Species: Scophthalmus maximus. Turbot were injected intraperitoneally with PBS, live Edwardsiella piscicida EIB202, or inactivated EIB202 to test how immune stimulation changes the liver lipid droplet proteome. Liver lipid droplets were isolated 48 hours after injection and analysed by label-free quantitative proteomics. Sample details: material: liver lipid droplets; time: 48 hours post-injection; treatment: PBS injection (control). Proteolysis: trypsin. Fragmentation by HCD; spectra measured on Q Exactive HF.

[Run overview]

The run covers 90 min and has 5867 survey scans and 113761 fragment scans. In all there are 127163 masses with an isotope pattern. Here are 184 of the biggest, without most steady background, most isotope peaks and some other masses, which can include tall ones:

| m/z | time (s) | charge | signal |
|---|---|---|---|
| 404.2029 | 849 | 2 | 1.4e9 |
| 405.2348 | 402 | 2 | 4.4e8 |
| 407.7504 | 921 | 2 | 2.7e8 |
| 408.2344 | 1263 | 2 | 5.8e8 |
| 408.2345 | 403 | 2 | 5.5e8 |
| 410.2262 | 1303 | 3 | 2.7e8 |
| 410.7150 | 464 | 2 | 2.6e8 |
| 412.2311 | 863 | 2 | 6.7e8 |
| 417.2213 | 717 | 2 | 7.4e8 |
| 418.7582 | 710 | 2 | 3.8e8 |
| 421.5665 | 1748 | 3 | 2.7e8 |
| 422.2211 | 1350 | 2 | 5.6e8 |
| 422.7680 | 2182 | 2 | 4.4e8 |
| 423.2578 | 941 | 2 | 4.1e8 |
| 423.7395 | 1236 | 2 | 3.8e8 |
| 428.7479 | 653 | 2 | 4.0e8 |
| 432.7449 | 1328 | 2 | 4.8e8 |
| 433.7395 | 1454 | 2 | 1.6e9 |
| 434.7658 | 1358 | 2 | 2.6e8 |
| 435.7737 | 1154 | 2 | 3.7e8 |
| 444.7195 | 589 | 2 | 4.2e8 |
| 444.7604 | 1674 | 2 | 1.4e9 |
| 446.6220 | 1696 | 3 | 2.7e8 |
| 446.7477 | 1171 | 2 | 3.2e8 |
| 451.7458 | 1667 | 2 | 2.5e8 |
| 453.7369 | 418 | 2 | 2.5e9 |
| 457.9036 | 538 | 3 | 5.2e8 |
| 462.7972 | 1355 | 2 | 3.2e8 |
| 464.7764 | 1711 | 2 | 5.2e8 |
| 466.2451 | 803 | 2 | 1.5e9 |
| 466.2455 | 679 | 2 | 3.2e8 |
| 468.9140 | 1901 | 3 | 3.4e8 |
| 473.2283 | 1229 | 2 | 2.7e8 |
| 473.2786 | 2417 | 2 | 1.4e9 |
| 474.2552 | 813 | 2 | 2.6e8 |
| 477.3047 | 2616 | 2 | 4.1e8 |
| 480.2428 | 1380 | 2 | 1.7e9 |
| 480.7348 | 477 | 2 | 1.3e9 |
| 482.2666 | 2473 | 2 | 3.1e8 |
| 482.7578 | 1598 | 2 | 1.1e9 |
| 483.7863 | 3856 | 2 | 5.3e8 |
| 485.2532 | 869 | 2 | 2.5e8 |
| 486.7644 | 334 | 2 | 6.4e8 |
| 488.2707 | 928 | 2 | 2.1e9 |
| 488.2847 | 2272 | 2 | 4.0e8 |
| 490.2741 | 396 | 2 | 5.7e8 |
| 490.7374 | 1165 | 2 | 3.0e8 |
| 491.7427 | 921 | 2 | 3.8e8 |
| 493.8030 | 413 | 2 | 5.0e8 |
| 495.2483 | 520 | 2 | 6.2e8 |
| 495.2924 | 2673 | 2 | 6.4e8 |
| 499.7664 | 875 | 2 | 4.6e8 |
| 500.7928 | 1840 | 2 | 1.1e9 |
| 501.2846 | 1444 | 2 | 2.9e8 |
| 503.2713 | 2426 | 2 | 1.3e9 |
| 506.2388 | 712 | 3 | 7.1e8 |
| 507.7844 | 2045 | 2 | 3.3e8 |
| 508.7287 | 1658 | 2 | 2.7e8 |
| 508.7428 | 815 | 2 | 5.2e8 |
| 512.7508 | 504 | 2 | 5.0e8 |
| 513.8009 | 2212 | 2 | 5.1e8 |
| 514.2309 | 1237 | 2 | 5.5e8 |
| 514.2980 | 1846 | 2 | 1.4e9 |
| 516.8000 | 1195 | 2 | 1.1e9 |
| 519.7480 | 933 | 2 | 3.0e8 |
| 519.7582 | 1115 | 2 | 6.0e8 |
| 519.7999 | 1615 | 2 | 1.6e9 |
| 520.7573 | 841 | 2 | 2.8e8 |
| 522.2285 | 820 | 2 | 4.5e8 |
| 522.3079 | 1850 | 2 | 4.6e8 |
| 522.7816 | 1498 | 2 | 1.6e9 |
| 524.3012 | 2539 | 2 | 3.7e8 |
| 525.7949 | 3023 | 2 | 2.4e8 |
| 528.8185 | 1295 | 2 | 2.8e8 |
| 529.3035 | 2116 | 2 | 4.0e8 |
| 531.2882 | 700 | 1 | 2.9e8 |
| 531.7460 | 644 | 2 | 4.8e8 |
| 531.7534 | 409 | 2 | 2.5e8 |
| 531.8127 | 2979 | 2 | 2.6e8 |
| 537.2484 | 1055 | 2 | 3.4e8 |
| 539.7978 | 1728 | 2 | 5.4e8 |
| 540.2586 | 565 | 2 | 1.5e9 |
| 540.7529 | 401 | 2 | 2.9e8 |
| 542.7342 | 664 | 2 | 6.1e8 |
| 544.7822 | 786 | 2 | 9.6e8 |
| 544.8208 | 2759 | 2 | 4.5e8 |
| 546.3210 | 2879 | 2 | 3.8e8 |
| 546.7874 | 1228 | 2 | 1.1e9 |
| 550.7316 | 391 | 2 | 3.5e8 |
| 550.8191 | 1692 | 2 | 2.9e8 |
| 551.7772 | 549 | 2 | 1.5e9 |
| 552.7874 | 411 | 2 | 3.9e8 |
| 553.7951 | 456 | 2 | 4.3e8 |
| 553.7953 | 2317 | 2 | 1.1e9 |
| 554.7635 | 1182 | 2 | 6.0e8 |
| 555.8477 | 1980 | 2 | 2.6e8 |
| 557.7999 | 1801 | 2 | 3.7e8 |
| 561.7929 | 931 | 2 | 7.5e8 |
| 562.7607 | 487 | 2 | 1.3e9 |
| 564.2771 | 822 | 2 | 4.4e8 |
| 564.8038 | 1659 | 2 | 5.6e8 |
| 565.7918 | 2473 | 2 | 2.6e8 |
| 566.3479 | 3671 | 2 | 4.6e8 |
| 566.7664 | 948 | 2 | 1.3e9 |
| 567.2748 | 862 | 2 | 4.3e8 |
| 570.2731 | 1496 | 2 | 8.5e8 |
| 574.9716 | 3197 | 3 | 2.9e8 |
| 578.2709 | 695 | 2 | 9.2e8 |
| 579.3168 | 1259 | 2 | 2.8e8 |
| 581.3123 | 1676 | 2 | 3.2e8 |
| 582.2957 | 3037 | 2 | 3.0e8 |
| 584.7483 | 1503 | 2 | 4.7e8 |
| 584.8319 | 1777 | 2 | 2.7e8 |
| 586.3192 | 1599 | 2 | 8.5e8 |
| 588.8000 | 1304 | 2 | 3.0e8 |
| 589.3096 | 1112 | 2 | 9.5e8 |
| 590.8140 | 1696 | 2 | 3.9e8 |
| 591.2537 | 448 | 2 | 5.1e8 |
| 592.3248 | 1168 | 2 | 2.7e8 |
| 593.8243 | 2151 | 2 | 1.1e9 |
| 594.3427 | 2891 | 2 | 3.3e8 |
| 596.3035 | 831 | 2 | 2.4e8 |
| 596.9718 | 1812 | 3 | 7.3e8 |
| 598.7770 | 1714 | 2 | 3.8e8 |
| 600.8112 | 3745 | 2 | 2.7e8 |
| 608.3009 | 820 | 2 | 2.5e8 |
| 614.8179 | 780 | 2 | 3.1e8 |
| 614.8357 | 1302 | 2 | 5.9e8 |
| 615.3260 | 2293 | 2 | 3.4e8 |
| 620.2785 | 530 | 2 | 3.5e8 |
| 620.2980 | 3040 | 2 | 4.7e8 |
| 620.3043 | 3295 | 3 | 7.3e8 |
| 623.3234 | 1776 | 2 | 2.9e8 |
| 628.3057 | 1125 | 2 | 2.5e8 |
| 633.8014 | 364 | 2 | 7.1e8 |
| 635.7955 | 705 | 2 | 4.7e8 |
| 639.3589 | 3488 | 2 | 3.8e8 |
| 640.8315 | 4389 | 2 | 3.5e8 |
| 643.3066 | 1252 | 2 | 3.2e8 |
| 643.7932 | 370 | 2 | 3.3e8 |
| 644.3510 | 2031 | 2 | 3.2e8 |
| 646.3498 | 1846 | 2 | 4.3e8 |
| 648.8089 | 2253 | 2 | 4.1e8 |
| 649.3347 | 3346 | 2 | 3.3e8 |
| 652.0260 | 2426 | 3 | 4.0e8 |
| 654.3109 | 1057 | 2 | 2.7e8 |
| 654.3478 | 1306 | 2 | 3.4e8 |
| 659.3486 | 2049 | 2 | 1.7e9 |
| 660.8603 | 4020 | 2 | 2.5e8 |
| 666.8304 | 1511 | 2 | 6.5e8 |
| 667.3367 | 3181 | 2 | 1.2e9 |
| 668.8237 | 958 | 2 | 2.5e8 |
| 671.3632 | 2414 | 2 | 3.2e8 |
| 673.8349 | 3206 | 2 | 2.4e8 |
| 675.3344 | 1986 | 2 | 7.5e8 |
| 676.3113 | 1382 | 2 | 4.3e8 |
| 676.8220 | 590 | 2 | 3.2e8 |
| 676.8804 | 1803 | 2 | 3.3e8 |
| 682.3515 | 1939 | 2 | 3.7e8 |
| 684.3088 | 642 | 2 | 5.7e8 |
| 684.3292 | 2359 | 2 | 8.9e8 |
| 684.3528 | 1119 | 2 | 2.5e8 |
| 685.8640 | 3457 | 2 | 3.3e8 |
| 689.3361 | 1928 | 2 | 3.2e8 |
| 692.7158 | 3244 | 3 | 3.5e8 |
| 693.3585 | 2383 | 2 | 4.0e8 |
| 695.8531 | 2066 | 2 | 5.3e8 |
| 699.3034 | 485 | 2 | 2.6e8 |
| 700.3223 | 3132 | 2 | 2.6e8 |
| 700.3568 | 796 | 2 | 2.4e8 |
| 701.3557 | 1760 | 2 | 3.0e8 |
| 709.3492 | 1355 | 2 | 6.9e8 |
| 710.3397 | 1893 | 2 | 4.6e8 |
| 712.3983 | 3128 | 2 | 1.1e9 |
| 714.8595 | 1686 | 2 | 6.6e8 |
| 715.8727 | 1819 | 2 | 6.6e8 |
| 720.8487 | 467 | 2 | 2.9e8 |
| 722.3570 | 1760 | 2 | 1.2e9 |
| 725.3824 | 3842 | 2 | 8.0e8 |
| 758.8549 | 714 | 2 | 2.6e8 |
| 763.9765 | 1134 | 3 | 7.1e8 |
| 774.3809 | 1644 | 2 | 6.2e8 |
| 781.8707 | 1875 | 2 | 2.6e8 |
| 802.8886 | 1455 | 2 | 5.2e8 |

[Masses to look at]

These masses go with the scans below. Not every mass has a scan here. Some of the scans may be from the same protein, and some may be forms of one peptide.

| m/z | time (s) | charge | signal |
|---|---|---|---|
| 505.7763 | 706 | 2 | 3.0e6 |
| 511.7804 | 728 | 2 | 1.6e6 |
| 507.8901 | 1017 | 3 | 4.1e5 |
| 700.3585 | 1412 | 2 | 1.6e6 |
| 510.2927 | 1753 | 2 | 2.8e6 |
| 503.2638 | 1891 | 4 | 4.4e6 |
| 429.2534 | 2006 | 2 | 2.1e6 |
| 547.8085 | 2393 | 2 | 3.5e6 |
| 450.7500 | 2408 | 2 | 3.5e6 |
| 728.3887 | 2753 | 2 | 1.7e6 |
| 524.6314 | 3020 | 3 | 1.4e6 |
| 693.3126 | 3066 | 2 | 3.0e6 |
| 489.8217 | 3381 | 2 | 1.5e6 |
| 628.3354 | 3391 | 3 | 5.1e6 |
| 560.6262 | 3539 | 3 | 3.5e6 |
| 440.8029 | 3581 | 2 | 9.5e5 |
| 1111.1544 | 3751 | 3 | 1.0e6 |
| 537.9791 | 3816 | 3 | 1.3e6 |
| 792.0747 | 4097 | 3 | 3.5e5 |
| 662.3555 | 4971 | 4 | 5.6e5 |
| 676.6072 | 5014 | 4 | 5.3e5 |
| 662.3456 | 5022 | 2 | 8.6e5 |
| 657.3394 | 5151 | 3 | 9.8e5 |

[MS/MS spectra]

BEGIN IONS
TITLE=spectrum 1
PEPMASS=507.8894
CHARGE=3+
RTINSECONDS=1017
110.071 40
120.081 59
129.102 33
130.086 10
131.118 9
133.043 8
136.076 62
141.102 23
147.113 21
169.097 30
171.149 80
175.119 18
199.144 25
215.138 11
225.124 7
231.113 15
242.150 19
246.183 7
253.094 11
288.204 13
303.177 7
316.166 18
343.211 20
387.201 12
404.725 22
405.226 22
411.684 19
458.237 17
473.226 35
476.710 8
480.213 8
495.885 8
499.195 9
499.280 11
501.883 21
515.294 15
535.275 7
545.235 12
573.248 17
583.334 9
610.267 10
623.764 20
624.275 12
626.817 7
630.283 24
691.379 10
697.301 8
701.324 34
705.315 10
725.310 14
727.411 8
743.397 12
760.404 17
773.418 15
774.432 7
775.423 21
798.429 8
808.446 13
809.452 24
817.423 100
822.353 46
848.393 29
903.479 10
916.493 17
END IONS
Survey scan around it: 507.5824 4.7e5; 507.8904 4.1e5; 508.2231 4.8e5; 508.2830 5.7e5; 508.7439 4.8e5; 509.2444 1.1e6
Sequence: QFTADHPDFC(+57.02)GAR
How sure: 99%
From: adenosine deaminase (ADA2, A0A8D3D2R4)
Peak assignments: 175.119 y1, 303.177 y3, 610.267 y5, 725.310 y6, 822.353 y7, 411.684 y7^2+, 480.213 y8^2+, 573.248 y10^2+, 623.764 y11^2+, 697.301 y12^2+, 545.235 b5-H2O, 501.883 prec-H2O^3+, 110.071 immonium H, 120.081 immonium F, 133.043 immonium C(cam)

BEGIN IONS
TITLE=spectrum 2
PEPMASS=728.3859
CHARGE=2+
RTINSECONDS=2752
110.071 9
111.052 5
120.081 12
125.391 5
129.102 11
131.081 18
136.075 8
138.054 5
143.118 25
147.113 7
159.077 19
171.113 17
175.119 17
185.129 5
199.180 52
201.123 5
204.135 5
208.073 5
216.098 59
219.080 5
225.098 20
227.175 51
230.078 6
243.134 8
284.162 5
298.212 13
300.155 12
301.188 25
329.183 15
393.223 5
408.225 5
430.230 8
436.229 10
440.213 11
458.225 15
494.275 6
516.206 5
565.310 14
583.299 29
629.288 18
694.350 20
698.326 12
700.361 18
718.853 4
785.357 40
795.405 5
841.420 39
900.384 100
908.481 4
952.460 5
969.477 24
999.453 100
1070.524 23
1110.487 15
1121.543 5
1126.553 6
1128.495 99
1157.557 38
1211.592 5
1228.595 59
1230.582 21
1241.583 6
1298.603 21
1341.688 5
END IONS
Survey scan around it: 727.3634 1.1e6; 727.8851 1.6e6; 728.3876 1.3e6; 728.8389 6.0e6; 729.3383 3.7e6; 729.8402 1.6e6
Sequence: ILASTQFEATFAR via the M+1 peak
How sure: 99%
From: Aminopeptidase (F2P81_014245, A0A6A4SNB5)
Peak assignments: 175.119 y1, 393.223 y3, 494.275 y4, 565.310 y5, 694.350 y6, 841.420 y7, 969.477 y8, 1070.524 y9, 1157.557 y10, 1228.595 y11, 1341.688 y12, 227.175 b2, 298.212 b3, 952.460 y8-NH3, 199.180 a2, 120.081 immonium F

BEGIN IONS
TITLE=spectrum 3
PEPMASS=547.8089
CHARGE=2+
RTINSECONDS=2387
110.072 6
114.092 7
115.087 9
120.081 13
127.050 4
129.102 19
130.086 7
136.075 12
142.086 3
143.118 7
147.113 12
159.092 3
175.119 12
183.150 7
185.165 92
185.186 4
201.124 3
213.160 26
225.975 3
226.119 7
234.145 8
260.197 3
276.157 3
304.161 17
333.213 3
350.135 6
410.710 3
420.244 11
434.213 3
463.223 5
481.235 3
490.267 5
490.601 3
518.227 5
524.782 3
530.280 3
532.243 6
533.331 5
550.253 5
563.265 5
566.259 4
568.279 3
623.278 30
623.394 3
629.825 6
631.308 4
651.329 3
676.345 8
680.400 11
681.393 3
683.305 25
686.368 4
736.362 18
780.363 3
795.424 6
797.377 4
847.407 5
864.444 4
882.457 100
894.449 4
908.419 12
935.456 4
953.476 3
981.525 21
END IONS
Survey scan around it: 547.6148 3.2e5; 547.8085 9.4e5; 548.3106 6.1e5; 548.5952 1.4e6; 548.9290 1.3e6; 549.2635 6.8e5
Sequence: IVSDFLSVSK
How sure: 99%
From: Aminopeptidase (F2P81_014245, A0A6A4SNB5)
Peak assignments: 147.113 y1, 234.145 y2, 333.213 y3, 420.244 y4, 533.331 y5, 680.400 y6, 795.424 y7, 882.457 y8, 981.525 y9, 213.160 b2, 129.102 y1-H2O, 130.086 y1-NH3, 864.444 y8-H2O, 185.165 a2, 201.124 internal LS, 350.135 internal SDF, 120.081 immonium F

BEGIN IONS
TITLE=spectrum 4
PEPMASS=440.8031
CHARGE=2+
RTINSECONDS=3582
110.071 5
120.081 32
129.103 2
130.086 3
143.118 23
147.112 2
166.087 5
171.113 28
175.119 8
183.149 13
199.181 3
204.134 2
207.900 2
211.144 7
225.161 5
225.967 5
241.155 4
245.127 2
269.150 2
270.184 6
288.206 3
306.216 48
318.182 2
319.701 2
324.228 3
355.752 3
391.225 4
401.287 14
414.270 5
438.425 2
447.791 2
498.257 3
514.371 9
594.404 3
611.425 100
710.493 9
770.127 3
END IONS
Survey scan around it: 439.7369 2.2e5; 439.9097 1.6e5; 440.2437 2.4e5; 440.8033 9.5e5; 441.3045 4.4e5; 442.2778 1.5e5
Sequence: GLVPILLR
How sure: 95%
From: Putative solute carrier family 25 member 51 (slc25a51b, A0A2U9C6C8)
Peak assignments: 175.119 y1, 288.206 y2, 401.287 y3, 514.371 y4, 611.425 y5, 306.216 y5^2+, 710.493 y6, 355.752 y6^2+, 171.113 b2, 270.184 b3, 594.404 y5-NH3, 143.118 a2, 183.149 internal PI-CO, 211.144 internal PI, 324.228 internal PIL

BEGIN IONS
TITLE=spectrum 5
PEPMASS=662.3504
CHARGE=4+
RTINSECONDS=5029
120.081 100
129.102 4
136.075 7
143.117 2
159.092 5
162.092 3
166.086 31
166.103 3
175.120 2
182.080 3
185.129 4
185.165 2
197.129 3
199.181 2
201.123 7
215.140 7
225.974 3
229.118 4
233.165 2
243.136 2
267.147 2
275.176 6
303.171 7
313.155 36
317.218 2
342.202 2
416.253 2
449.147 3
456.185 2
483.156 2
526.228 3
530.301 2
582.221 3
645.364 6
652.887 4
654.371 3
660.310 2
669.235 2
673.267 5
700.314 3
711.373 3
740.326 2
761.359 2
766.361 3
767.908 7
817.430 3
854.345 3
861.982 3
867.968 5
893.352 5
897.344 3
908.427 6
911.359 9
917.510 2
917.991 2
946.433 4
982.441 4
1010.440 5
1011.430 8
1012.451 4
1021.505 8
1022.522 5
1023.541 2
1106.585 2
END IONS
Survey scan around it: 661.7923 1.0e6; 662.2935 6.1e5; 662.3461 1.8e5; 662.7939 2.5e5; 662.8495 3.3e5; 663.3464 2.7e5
Sequence: VEAGDDILVTVLSC(+57.02)LEHEHVIGLK
How sure: 90%
From: Eukaryotic translation initiation factor 5A (LOC118285859, A0A8D3B0X8)
Peak assignments: 317.218 y3, 711.373 y12^2+, 767.908 y13^2+, 817.430 y14^2+, 867.968 y15^2+, 917.510 y16^2+, 229.118 b2, 700.314 b7, 129.102 y1-H2O, 201.123 a2

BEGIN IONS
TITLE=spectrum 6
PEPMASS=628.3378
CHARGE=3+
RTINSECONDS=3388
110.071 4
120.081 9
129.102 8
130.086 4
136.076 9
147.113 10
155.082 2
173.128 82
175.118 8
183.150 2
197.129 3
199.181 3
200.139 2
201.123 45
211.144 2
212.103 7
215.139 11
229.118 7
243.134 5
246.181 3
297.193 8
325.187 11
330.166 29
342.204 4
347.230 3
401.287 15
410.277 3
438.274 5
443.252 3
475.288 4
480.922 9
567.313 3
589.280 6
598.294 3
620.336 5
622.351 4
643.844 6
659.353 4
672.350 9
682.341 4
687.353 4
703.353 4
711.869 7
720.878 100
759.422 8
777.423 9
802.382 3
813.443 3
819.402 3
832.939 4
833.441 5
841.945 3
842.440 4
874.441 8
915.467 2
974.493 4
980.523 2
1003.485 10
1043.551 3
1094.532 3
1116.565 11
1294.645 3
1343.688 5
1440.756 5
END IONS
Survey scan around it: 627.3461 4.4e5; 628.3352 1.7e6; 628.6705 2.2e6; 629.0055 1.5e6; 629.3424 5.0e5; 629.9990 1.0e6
Sequence: TVELPGGLLEDHFGATVK
How sure: 99%
From: Aminopeptidase (F2P81_014245, A0A6A4SNB5)
Peak assignments: 147.113 y1, 246.181 y2, 347.230 y3, 475.288 y5, 622.351 y6, 759.422 y7, 874.441 y8, 1003.485 y9, 1116.565 y10, 643.844 y12^2+, 1343.688 y13, 672.350 y13^2+, 1440.756 y14, 720.878 y14^2+, 777.423 y15^2+, 841.945 y16^2+, 201.123 b2, 330.166 b3, 443.252 b4, 819.402 b16^2+, 129.102 y1-H2O, 130.086 y1-NH3, 711.869 y14-H2O^2+, 832.939 y16-H2O^2+, 833.441 y16-NH3^2+, 173.128 a2, 155.082 internal PG, 183.150 internal LP-CO, 211.144 internal LP, 212.103 internal PGG, 215.139 internal EL-CO, 229.118 internal VE, 243.134 internal EL, 325.187 internal LPGG, 342.204 internal VEL, 438.274 internal PGGLL, 567.313 internal PGGLLE, 110.071 immonium H, 120.081 immonium F, 842.440 y16^2+ 13C

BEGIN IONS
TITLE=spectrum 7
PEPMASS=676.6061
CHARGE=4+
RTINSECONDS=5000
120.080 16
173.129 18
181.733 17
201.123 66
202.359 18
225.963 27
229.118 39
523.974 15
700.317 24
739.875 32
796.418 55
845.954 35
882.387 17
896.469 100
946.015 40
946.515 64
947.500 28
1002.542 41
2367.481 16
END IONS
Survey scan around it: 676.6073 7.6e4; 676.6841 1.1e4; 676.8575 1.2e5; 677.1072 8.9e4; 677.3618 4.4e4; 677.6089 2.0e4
Sequence: VEAGDDILVTVLSC(+57.02)LEH(+57.02)EHVIGLK
How sure: 15%
Competing matches: VEAGDDILVTVLSC(+57.02)LEHEH(+57.02)VIGLK (15%); anything else (70%)
From: Eukaryotic translation initiation factor 5A (LOC118285859, A0A8D3B0X8), if the peptide is right
Peak assignments (top candidate): 739.875 y12^2+, 796.418 y13^2+, 845.954 y14^2+, 896.469 y15^2+, 946.015 y16^2+, 1002.542 y17^2+, 229.118 b2, 700.317 b7, 201.123 a2, 946.515 y16^2+ 13C

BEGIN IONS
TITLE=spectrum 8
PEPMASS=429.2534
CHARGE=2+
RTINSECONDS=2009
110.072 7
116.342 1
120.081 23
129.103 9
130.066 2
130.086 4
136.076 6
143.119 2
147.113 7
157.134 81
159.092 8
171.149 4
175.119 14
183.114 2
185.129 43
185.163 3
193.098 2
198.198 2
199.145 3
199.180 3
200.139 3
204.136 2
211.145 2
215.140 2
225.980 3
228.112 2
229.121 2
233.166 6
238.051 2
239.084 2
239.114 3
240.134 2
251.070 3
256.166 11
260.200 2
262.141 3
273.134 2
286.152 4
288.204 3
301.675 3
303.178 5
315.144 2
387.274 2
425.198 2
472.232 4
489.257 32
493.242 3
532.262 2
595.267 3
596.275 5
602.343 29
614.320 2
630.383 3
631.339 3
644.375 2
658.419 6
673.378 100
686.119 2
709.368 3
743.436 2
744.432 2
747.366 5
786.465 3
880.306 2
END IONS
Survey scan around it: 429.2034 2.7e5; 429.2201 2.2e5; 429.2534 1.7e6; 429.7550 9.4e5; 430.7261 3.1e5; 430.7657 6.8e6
Sequence: ALALWQR
How sure: 95%
From: adenosine deaminase (ADA2, A0A8D3D2R4)
Peak assignments: 175.119 y1, 303.178 y2, 489.257 y3, 602.343 y4, 301.675 y4^2+, 673.378 y5, 786.465 y6, 185.129 b2, 256.166 b3, 286.152 y2-NH3, 472.232 y3-NH3, 157.134 a2, 315.144 internal WQ, 159.092 immonium W

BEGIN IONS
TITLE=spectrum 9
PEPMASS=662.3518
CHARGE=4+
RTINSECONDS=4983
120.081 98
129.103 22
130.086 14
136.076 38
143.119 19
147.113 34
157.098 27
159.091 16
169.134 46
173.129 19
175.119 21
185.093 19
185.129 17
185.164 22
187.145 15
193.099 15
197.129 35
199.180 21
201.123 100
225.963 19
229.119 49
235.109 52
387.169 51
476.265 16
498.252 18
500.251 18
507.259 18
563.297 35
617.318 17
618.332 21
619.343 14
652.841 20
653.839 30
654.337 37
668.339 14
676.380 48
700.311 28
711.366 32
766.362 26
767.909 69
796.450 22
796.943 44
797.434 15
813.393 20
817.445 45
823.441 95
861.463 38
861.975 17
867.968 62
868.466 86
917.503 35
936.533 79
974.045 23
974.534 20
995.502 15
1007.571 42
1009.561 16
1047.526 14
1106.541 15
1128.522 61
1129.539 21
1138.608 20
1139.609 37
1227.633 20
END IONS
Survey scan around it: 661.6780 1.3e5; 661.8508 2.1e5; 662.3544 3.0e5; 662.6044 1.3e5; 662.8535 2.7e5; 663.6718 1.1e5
Same precursor as scan 5. The peaks in common include scan 5's b2, b7, y12^2+, y13^2+, y14^2+, y15^2+ and y16^2+.
Sequence: VEAGDDILVTVLSC(+57.02)LEHEHVIGLK
How sure: 90%
From: Eukaryotic translation initiation factor 5A (LOC118285859, A0A8D3B0X8)
Peak assignments: 147.113 y1, 711.366 y12^2+, 767.909 y13^2+, 817.445 y14^2+, 867.968 y15^2+, 917.503 y16^2+, 974.045 y17^2+, 229.119 b2, 700.311 b7, 813.393 b8, 129.103 y1-H2O, 130.086 y1-NH3, 995.502 b10-H2O, 201.123 a2, 868.466 y15^2+ 13C

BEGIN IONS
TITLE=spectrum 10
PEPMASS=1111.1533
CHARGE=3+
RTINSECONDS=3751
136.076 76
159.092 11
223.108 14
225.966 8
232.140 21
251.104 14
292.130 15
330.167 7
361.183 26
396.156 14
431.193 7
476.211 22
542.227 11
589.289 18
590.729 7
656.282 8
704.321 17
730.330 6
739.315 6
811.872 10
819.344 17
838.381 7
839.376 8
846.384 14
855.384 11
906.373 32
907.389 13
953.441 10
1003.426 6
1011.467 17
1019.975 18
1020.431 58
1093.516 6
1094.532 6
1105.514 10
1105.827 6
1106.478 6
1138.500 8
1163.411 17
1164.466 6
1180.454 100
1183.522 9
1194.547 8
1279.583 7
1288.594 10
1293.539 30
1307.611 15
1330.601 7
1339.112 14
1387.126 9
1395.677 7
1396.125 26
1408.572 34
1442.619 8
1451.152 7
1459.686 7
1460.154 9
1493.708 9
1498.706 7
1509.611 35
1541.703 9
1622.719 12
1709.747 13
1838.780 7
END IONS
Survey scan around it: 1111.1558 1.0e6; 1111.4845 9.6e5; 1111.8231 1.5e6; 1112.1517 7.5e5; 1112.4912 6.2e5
Sequence: YSYQNTVNSHLWESLTDIC(+57.02)NSDDLDEGR
How sure: 99%
From: Aminopeptidase (F2P81_014245, A0A6A4SNB5)
Peak assignments: 232.140 y2, 361.183 y3, 476.211 y4, 589.289 y5, 704.321 y6, 819.344 y7, 906.373 y8, 1020.431 y9, 1180.454 y10, 590.729 y10^2+, 1293.539 y11, 1408.572 y12, 1509.611 y13, 1838.780 y16, 251.104 b2, 542.227 b4, 1307.611 b11, 1493.708 b12, 1622.719 b13, 811.872 b13^2+, 1709.747 b14, 855.384 b14^2+, 1019.975 b17^2+, 1163.411 y10-NH3, 1279.583 y22-NH3^2+, 1387.126 y24-NH3^2+, 1451.152 y25-NH3^2+, 396.156 b3-H2O, 739.315 b6-H2O, 838.381 b7-H2O, 846.384 b14-H2O^2+, 953.441 b16-H2O^2+, 1011.467 b17-NH3^2+, 223.108 a2, 292.130 internal YQ, 330.167 internal ESL, 136.076 immonium Y, 159.092 immonium W

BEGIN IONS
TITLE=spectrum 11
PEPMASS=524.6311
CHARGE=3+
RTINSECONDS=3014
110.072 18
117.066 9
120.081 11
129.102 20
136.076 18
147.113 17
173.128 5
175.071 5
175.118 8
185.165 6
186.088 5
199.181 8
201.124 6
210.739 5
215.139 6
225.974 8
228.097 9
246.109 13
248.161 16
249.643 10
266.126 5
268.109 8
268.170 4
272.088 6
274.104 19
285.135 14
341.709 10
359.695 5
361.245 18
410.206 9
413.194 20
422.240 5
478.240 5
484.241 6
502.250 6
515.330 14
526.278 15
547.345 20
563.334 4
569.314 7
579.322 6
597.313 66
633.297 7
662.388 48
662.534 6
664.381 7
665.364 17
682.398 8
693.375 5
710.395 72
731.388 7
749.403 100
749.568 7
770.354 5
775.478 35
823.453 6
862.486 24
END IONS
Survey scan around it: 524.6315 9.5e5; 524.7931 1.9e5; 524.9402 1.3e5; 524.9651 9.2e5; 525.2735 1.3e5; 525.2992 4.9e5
Sequence: FHQLALLSDSVLTK
How sure: 99%
From: Aminopeptidase (F2P81_014245, A0A6A4SNB5)
Peak assignments: 147.113 y1, 248.161 y2, 361.245 y3, 547.345 y5, 749.403 y7, 862.486 y8, 285.135 b2, 413.194 b3, 526.278 b4, 597.313 b5, 710.395 b6, 129.102 y1-H2O, 731.388 y7-H2O, 693.375 b6-NH3, 173.128 internal LS-CO, 201.124 internal LS, 215.139 internal LT, 266.126 internal HQ, 110.072 immonium H, 120.081 immonium F

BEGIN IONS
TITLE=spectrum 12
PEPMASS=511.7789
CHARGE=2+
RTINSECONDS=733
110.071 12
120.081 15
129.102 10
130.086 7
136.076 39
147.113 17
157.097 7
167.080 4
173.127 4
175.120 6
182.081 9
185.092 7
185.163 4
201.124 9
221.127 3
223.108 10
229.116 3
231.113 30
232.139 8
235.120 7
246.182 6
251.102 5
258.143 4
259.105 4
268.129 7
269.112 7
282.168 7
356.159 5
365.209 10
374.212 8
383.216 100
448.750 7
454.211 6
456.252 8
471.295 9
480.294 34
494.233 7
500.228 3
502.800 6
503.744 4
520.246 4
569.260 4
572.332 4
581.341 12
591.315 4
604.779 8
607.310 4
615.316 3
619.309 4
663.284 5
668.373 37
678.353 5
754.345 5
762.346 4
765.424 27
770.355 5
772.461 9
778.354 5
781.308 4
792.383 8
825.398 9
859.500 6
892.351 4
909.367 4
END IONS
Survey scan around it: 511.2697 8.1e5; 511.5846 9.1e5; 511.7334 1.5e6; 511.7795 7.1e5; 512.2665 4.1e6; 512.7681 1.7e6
Sequence: YSSLTPVQK
How sure: 75%
Competing matches: anything else (25%)
From: adenosine deaminase (ADA2, A0A8D3D2R4), if the peptide is right
Peak assignments: 147.113 y1, 471.295 y4, 572.332 y5, 772.461 y7, 859.500 y8, 251.102 b2, 129.102 y1-H2O, 130.086 y1-NH3, 258.143 y2-NH3, 223.108 a2, 136.076 immonium Y

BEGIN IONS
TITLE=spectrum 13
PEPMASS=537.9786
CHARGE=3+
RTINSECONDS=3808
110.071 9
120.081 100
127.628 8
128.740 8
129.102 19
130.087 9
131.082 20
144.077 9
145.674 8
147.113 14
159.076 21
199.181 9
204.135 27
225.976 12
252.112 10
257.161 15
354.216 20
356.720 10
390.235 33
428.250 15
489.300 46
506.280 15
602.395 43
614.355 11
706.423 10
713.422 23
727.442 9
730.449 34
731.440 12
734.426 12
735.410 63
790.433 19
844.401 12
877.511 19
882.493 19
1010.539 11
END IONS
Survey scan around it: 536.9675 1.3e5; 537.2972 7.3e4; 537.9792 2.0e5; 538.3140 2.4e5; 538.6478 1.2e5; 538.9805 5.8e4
Sequence: ASLIHNVFQLVSVGK
How sure: 99%
From: Aminopeptidase (F2P81_014245, A0A6A4SNB5)
Peak assignments: 147.113 y1, 204.135 y2, 390.235 y4, 489.300 y5, 602.395 y6, 730.449 y7, 877.511 y8, 614.355 y11^2+, 727.442 y13^2+, 159.076 b2, 735.410 b7, 882.493 b8, 1010.539 b9, 129.102 y1-H2O, 130.087 y1-NH3, 713.422 y7-NH3, 356.720 y7-H2O^2+, 131.082 a2, 428.250 internal QLVS, 110.071 immonium H, 120.081 immonium F

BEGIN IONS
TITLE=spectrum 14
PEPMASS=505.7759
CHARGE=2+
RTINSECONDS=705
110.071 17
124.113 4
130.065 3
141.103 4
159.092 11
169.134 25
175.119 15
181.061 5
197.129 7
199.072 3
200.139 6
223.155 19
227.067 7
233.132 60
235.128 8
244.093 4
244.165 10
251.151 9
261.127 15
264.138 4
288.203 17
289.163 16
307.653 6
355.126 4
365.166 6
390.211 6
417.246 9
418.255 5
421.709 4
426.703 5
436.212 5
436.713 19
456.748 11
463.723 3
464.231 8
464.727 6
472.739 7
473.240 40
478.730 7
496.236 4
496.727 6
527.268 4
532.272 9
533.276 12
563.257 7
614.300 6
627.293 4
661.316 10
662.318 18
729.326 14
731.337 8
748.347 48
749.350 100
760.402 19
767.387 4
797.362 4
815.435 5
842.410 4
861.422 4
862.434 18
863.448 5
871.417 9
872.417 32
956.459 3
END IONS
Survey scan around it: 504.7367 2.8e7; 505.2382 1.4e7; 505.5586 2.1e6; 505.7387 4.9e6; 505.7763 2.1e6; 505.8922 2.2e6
Sequence: HIAISNMPK
How sure: 85%
Competing matches: anything else (15%)
From: Aminopeptidase (F2P81_014245, A0A6A4SNB5)
Peak assignments: 244.165 y2, 760.402 y7, 251.151 b2, 767.387 b7, 223.155 a2, 110.071 immonium H
Probable co-eluting peptide: EDQWNIDSHTNR, 3+, precursor 505.56. Ions: 175.119 y1, 289.163 y2, 390.211 y3, 527.268 y4, 614.300 y5, 729.326 y6, 842.410 y7, 956.459 y8

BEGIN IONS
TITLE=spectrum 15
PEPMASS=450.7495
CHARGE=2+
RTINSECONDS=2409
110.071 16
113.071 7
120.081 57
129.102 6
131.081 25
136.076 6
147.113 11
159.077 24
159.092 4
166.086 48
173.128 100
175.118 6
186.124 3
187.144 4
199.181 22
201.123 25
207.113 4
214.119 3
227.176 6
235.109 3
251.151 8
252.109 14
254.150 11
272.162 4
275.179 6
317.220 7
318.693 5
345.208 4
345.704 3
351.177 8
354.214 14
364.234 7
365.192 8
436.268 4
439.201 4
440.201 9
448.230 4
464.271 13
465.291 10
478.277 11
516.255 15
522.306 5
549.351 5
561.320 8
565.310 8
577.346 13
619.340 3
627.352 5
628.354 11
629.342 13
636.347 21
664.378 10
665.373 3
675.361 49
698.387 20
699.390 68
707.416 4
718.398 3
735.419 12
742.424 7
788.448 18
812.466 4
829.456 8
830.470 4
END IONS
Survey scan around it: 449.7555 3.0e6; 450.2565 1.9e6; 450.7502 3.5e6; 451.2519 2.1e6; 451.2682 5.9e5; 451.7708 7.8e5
Compared with scan 13, this peptide measures about 711.43 Da lighter. Recurring here: scan 13's b2 and b7. Shifted by that mass: that scan's y8 to 166.086 (y1 here).
Sequence: ASLIHNVF
How sure: 99%
From: Aminopeptidase (F2P81_014245, A0A6A4SNB5)
Peak assignments: 166.086 y1, 516.255 y4, 629.342 y5, 742.424 y6, 829.456 y7, 159.077 b2, 272.162 b3, 522.306 b5, 636.347 b6, 735.419 b7, 254.150 b3-H2O, 718.398 b7-NH3, 131.081 a2, 707.416 a7, 351.177 internal HNV, 364.234 internal LIH, 365.192 internal IHN, 478.277 internal LIHN, 110.071 immonium H, 120.081 immonium F

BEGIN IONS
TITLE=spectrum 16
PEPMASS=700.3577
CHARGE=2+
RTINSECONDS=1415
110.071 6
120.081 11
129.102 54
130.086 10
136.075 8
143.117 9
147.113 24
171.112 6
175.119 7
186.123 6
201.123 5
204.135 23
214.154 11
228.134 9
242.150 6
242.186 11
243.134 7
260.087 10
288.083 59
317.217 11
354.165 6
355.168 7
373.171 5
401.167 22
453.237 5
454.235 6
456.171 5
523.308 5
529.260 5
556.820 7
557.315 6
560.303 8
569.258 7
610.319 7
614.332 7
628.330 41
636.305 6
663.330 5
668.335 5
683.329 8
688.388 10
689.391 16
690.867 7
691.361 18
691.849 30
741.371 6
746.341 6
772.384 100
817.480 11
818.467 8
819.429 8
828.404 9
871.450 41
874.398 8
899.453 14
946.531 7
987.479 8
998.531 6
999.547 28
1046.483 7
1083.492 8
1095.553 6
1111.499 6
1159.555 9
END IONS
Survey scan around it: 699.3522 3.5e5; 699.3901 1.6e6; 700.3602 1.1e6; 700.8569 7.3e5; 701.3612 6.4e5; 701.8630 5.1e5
Sequence: (+57.02)-DDLKVPDNELGK
How sure: 85%
Competing matches: D(+57.02)DLKVPDNELGK (5%)
From: Eukaryotic translation initiation factor 5A (LOC118285859, A0A8D3B0X8)
Peak assignments (top candidate): 147.113 y1, 204.135 y2, 317.217 y3, 560.303 y5, 772.384 y7, 871.450 y8, 999.547 y9, 556.820 y10^2+, 614.332 y11^2+, 288.083 b2, 401.167 b3, 529.260 b4, 628.330 b5, 1083.492 b9, 129.102 y1-H2O, 130.086 y1-NH3, 186.123 y2-H2O, 610.319 b5-H2O, 260.087 a2, 373.171 a3, 691.849 prec-NH3^2+, 143.117 internal LG-CO, 171.112 internal LG, 242.186 internal LK, 243.134 internal EL, 456.171 internal PDNE, 569.258 internal PDNEL

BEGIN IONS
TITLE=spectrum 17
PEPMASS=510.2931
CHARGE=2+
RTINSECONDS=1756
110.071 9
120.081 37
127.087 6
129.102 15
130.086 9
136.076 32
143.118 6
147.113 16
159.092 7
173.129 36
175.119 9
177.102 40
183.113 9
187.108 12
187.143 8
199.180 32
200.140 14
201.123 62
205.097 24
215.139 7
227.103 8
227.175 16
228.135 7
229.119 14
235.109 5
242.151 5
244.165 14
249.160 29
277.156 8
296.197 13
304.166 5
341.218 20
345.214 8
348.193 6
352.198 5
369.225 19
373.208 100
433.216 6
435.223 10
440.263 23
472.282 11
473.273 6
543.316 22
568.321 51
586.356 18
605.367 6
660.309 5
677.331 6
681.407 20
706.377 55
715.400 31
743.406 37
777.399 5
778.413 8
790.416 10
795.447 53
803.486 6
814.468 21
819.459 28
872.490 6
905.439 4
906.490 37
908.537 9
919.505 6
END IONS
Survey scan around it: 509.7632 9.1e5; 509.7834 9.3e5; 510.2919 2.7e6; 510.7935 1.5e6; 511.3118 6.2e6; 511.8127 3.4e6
Sequence: ISIYAVPEK
How sure: 99%
From: Aminopeptidase (F2P81_014245, A0A6A4SNB5)
Peak assignments: 147.113 y1, 373.208 y3, 472.282 y4, 543.316 y5, 706.377 y6, 819.459 y7, 906.490 y8, 201.123 b2, 129.102 y1-H2O, 130.086 y1-NH3, 183.113 b2-H2O, 296.197 b3-H2O, 173.129 a2, 348.193 internal IYA, 435.223 internal SIYA, 136.076 immonium Y
Probable co-eluting peptide: GFVEIQTPK, 2+, precursor 509.78. Ions: 205.097 b2, 244.165 y2, 304.166 b3, 345.214 y3, 473.273 y4, 586.356 y5, 715.400 y6, 814.468 y7

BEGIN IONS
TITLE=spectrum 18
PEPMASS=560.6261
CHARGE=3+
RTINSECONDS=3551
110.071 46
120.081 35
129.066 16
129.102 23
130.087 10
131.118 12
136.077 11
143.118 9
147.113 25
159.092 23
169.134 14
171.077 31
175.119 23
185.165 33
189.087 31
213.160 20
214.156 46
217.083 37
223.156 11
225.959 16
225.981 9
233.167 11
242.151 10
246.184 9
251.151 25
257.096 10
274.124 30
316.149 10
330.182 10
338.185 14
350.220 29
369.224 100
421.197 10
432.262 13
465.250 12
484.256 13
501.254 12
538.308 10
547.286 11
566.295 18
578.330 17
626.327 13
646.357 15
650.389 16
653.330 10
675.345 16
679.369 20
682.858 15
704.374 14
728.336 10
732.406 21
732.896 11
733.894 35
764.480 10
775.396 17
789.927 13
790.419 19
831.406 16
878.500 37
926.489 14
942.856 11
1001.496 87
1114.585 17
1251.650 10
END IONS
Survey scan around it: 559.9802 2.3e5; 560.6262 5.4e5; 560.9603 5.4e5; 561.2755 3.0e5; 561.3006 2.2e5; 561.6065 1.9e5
Sequence: TDVLHLPEEVDWVK
How sure: 99%
From: Aminopeptidase (F2P81_014245, A0A6A4SNB5)
Peak assignments: 147.113 y1, 246.184 y2, 432.262 y3, 547.286 y4, 646.357 y5, 775.396 y6, 1001.496 y8, 501.254 y8^2+, 1114.585 y9, 1251.650 y10, 626.327 y10^2+, 682.858 y11^2+, 732.406 y12^2+, 789.927 y13^2+, 217.083 b2, 316.149 b3, 566.295 b5, 679.369 b6, 129.102 y1-H2O, 130.087 y1-NH3, 189.087 a2, 350.220 internal VLH, 465.250 internal DVLH, 110.071 immonium H, 159.092 immonium W

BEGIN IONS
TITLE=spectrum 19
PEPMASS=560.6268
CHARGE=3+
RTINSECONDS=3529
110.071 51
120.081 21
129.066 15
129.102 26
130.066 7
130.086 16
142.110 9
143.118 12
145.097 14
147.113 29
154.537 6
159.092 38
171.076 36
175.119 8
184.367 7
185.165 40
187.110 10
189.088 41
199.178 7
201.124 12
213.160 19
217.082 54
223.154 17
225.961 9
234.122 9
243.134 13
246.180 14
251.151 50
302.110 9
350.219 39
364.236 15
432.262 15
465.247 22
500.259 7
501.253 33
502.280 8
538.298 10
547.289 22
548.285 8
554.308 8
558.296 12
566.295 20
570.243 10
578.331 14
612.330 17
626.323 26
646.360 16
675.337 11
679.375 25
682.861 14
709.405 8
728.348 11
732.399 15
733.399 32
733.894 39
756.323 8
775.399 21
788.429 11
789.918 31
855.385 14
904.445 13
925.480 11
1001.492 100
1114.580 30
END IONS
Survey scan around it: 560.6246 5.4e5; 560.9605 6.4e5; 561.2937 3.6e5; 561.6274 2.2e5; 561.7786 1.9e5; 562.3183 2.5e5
The same precursor as scan 18 and at about the same time. Shared peaks include that scan's y6, y8, y8^2+, y9, y10^2+, y11^2+, y12^2+ and y13^2+.
Sequence: TDVLHLPEEVDWVK
How sure: 99%
From: Aminopeptidase (F2P81_014245, A0A6A4SNB5)
Peak assignments: 147.113 y1, 246.180 y2, 432.262 y3, 547.289 y4, 646.360 y5, 775.399 y6, 904.445 y7, 1001.492 y8, 501.253 y8^2+, 1114.580 y9, 626.323 y10^2+, 682.861 y11^2+, 732.399 y12^2+, 789.918 y13^2+, 217.082 b2, 566.295 b5, 679.375 b6, 129.102 y1-H2O, 130.086 y1-NH3, 548.285 b5-H2O, 558.296 b10-H2O^2+, 189.088 a2, 538.298 a5, 185.165 internal VL-CO, 213.160 internal VL, 223.154 internal LH-CO, 251.151 internal LH, 350.219 internal VLH, 364.236 internal LHL, 465.247 internal DVLH, 570.243 internal PEEVD, 756.323 internal PEEVDW, 110.071 immonium H, 159.092 immonium W

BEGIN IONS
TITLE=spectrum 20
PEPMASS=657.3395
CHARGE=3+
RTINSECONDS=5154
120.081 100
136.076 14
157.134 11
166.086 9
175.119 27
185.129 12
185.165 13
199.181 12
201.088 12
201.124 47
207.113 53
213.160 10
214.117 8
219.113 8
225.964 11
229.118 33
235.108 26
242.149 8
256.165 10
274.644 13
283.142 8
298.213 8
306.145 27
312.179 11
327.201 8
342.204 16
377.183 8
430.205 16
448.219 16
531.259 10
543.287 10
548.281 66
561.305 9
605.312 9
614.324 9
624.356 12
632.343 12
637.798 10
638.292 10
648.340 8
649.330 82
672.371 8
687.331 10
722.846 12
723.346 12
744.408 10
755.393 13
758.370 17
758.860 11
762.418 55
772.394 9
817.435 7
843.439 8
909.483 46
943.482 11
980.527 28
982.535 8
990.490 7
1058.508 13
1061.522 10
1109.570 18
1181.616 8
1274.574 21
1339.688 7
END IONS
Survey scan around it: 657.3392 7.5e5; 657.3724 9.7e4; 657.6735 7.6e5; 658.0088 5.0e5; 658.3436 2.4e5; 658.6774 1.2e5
Sequence: SFAAALAGTAEAFLTPFER
How sure: 99%
From: Putative solute carrier family 25 member 51 (slc25a51b, A0A2U9C6C8)
Peak assignments: 175.119 y1, 548.281 y4, 274.644 y4^2+, 649.330 y5, 762.418 y6, 909.483 y7, 980.527 y8, 1109.570 y9, 235.108 b2, 306.145 b3, 377.183 b4, 448.219 b5, 561.305 b6, 632.343 b7, 990.490 b11, 1061.522 b12, 531.259 y4-NH3, 744.408 y6-H2O, 430.205 b5-H2O, 543.287 b6-H2O, 614.324 b7-H2O, 772.394 b9-H2O, 843.439 b10-H2O, 207.113 a2, 157.134 internal AL-CO, 185.129 internal AL, 201.088 internal AE, 214.117 internal AAA, 219.113 internal FA, 242.149 internal LAG, 256.165 internal AAL, 327.201 internal AAAL, 120.081 immonium F

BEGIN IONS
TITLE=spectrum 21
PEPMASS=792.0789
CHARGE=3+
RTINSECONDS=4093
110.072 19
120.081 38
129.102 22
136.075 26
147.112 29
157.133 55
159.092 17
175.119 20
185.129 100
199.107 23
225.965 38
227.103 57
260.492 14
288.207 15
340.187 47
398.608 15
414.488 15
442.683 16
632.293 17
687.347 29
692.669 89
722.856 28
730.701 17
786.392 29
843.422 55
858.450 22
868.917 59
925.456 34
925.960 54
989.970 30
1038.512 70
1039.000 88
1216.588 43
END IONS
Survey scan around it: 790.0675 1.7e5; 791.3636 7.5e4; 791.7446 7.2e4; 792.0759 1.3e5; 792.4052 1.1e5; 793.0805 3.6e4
Sequence: ALLPEIYELDGSTHDTAWTLK via the M+1 peak
How sure: 90%
From: adenosine deaminase (ADA2, A0A8D3D2R4)
Peak assignments: 147.112 y1, 1216.588 y11, 722.856 y13^2+, 868.917 y15^2+, 925.456 y16^2+, 989.970 y17^2+, 1038.512 y18^2+, 692.669 y18^3+, 185.129 b2, 129.102 y1-H2O, 157.133 a2, 199.107 internal PE-CO, 227.103 internal PE, 340.187 internal LPE, 632.293 internal PEIYE, 110.072 immonium H, 136.075 immonium Y, 159.092 immonium W, 925.960 y16^2+ 13C

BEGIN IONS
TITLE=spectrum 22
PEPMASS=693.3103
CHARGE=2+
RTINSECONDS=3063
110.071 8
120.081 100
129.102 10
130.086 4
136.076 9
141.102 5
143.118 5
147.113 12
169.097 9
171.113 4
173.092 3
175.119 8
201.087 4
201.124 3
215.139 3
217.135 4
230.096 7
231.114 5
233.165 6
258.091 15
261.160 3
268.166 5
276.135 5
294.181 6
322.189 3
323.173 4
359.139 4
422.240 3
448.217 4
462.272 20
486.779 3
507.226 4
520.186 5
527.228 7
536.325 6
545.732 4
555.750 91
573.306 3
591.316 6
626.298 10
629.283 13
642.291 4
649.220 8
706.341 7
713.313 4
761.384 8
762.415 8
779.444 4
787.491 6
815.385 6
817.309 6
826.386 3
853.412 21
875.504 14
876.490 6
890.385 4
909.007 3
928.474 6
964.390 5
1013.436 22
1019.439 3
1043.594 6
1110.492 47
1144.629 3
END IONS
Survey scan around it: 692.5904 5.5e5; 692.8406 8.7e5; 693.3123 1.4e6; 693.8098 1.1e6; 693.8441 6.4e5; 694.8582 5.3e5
Sequence: GAFPC(+57.02)FDEPAFK
How sure: 99%
From: Aminopeptidase (F2P81_014245, A0A6A4SNB5)
Peak assignments: 147.113 y1, 294.181 y2, 462.272 y4, 591.316 y5, 706.341 y6, 853.412 y7, 1013.436 y8, 507.226 y8^2+, 1110.492 y9, 555.750 y9^2+, 629.283 y10^2+, 276.135 b3, 129.102 y1-H2O, 130.086 y1-NH3, 573.306 y5-H2O, 141.102 internal PA-CO, 169.097 internal PA, 230.096 internal PC(+57.02)-CO, 258.091 internal PC(+57.02), 520.186 internal PC(+57.02)FD, 120.081 immonium F
Probable co-eluting peptide: LAHLTPELPAVAEFSTAETM(+15.99)GHSADR, 4+, precursor 692.59. Ions: 175.119 y1, 322.189 b3, 448.217 y4, 642.291 y6, 762.415 b7, 875.504 b8, 890.385 y8, 1043.594 b10

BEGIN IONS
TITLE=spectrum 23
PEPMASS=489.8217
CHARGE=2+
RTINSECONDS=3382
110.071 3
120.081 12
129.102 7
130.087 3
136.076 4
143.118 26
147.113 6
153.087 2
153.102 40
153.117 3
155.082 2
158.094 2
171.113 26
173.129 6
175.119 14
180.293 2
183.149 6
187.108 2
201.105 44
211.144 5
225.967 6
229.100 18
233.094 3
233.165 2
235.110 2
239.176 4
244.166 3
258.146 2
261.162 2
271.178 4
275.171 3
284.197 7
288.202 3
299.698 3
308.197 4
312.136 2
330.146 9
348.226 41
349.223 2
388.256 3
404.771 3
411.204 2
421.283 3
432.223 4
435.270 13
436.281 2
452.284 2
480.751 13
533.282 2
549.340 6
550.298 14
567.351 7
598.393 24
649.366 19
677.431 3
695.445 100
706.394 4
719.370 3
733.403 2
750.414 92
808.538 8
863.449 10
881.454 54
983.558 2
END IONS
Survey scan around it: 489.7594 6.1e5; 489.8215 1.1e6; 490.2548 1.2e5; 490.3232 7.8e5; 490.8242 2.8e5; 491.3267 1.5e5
Sequence: GLLPPLLQK
How sure: 90%
From: Putative solute carrier family 25 member 51 (slc25a51b, A0A2U9C6C8)
Peak assignments: 147.113 y1, 275.171 y2, 388.256 y3, 598.393 y5, 299.698 y5^2+, 695.445 y6, 348.226 y6^2+, 808.538 y7, 404.771 y7^2+, 171.113 b2, 284.197 b3, 129.102 y1-H2O, 130.087 y1-NH3, 258.146 y2-NH3, 153.102 b2-H2O, 143.118 a2, 183.149 internal LP-CO, 211.144 internal LP, 308.197 internal LPP, 421.283 internal LLPP, 452.284 internal PLLQ, 549.340 internal PPLLQ

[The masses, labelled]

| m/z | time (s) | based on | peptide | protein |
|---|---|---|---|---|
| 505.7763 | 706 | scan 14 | HIAISNMPK | Aminopeptidase (A0A6A4SNB5) |
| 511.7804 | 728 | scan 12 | YSSLTPVQK (uncertain) | ADA2, if the peptide is right |
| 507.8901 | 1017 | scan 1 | QFTADHPDFC(+57.02)GAR | ADA2 |
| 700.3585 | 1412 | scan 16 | (+57.02)-DDLKVPDNELGK (site uncertain) | Eukaryotic translation initiation factor 5A (A0A8D3B0X8) |
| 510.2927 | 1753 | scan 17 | ISIYAVPEK | Aminopeptidase (A0A6A4SNB5) |
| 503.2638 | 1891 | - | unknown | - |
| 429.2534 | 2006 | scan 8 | ALALWQR | ADA2 |
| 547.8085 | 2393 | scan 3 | IVSDFLSVSK | Aminopeptidase (A0A6A4SNB5) |
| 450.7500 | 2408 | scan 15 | ASLIHNVF | Aminopeptidase (A0A6A4SNB5) |
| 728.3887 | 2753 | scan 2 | ILASTQFEATFAR via the M+1 peak | Aminopeptidase (A0A6A4SNB5) |
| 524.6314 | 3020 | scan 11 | FHQLALLSDSVLTK | Aminopeptidase (A0A6A4SNB5) |
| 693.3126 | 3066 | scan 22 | GAFPC(+57.02)FDEPAFK | Aminopeptidase (A0A6A4SNB5) |
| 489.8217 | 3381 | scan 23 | GLLPPLLQK | slc25a51b |
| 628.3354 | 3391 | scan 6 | TVELPGGLLEDHFGATVK | Aminopeptidase (A0A6A4SNB5) |
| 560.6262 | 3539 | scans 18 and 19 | TDVLHLPEEVDWVK | Aminopeptidase (A0A6A4SNB5) |
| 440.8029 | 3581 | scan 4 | GLVPILLR | slc25a51b |
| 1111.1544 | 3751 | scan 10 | YSYQNTVNSHLWESLTDIC(+57.02)NSDDLDEGR | Aminopeptidase (A0A6A4SNB5) |
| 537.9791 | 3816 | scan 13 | ASLIHNVFQLVSVGK | Aminopeptidase (A0A6A4SNB5) |
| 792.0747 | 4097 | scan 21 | ALLPEIYELDGSTHDTAWTLK via the M+1 peak | ADA2 |
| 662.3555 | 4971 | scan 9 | VEAGDDILVTVLSC(+57.02)LEHEHVIGLK | Eukaryotic translation initiation factor 5A (A0A8D3B0X8) |
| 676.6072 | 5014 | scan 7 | VEAGDDILVTVLSC(+57.02)LEH(+57.02)EHVIGLK (only a guess) | Eukaryotic translation initiation factor 5A (A0A8D3B0X8), if the peptide is right |
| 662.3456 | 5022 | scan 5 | VEAGDDILVTVLSC(+57.02)LEHEHVIGLK | Eukaryotic translation initiation factor 5A (A0A8D3B0X8) |
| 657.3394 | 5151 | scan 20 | SFAAALAGTAEAFLTPFER | slc25a51b |

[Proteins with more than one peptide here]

- Scans 1, 8 and 21: 3 peptides of adenosine deaminase (ADA2, A0A8D3D2R4). These scans cover residues 281-301, 309-321 and 527-533 of its 552 residues. Scan 12 may belong here too.
- Scans 2, 3, 6, 10, 11, 13, 14, 15, 17, 18, 19 and 22: 11 peptides of Aminopeptidase (F2P81_014245, A0A6A4SNB5). These scans cover residues 118-131, 166-190, 203-211, 214-231, 240-249, 257-265, 458-485, 581-594 and 632-646 of its 941 residues.
- Scans 4, 20 and 23: 3 peptides of Putative solute carrier family 25 member 51 (slc25a51b, A0A2U9C6C8). These scans cover residues 93-101, 135-153 and 189-196 of its 311 residues.
- Scans 5, 9 and 16: 2 peptides of Eukaryotic translation initiation factor 5A (LOC118285859, A0A8D3B0X8). These scans cover residues 109-120 and 126-149 of its 154 residues. Scan 7 may belong here too.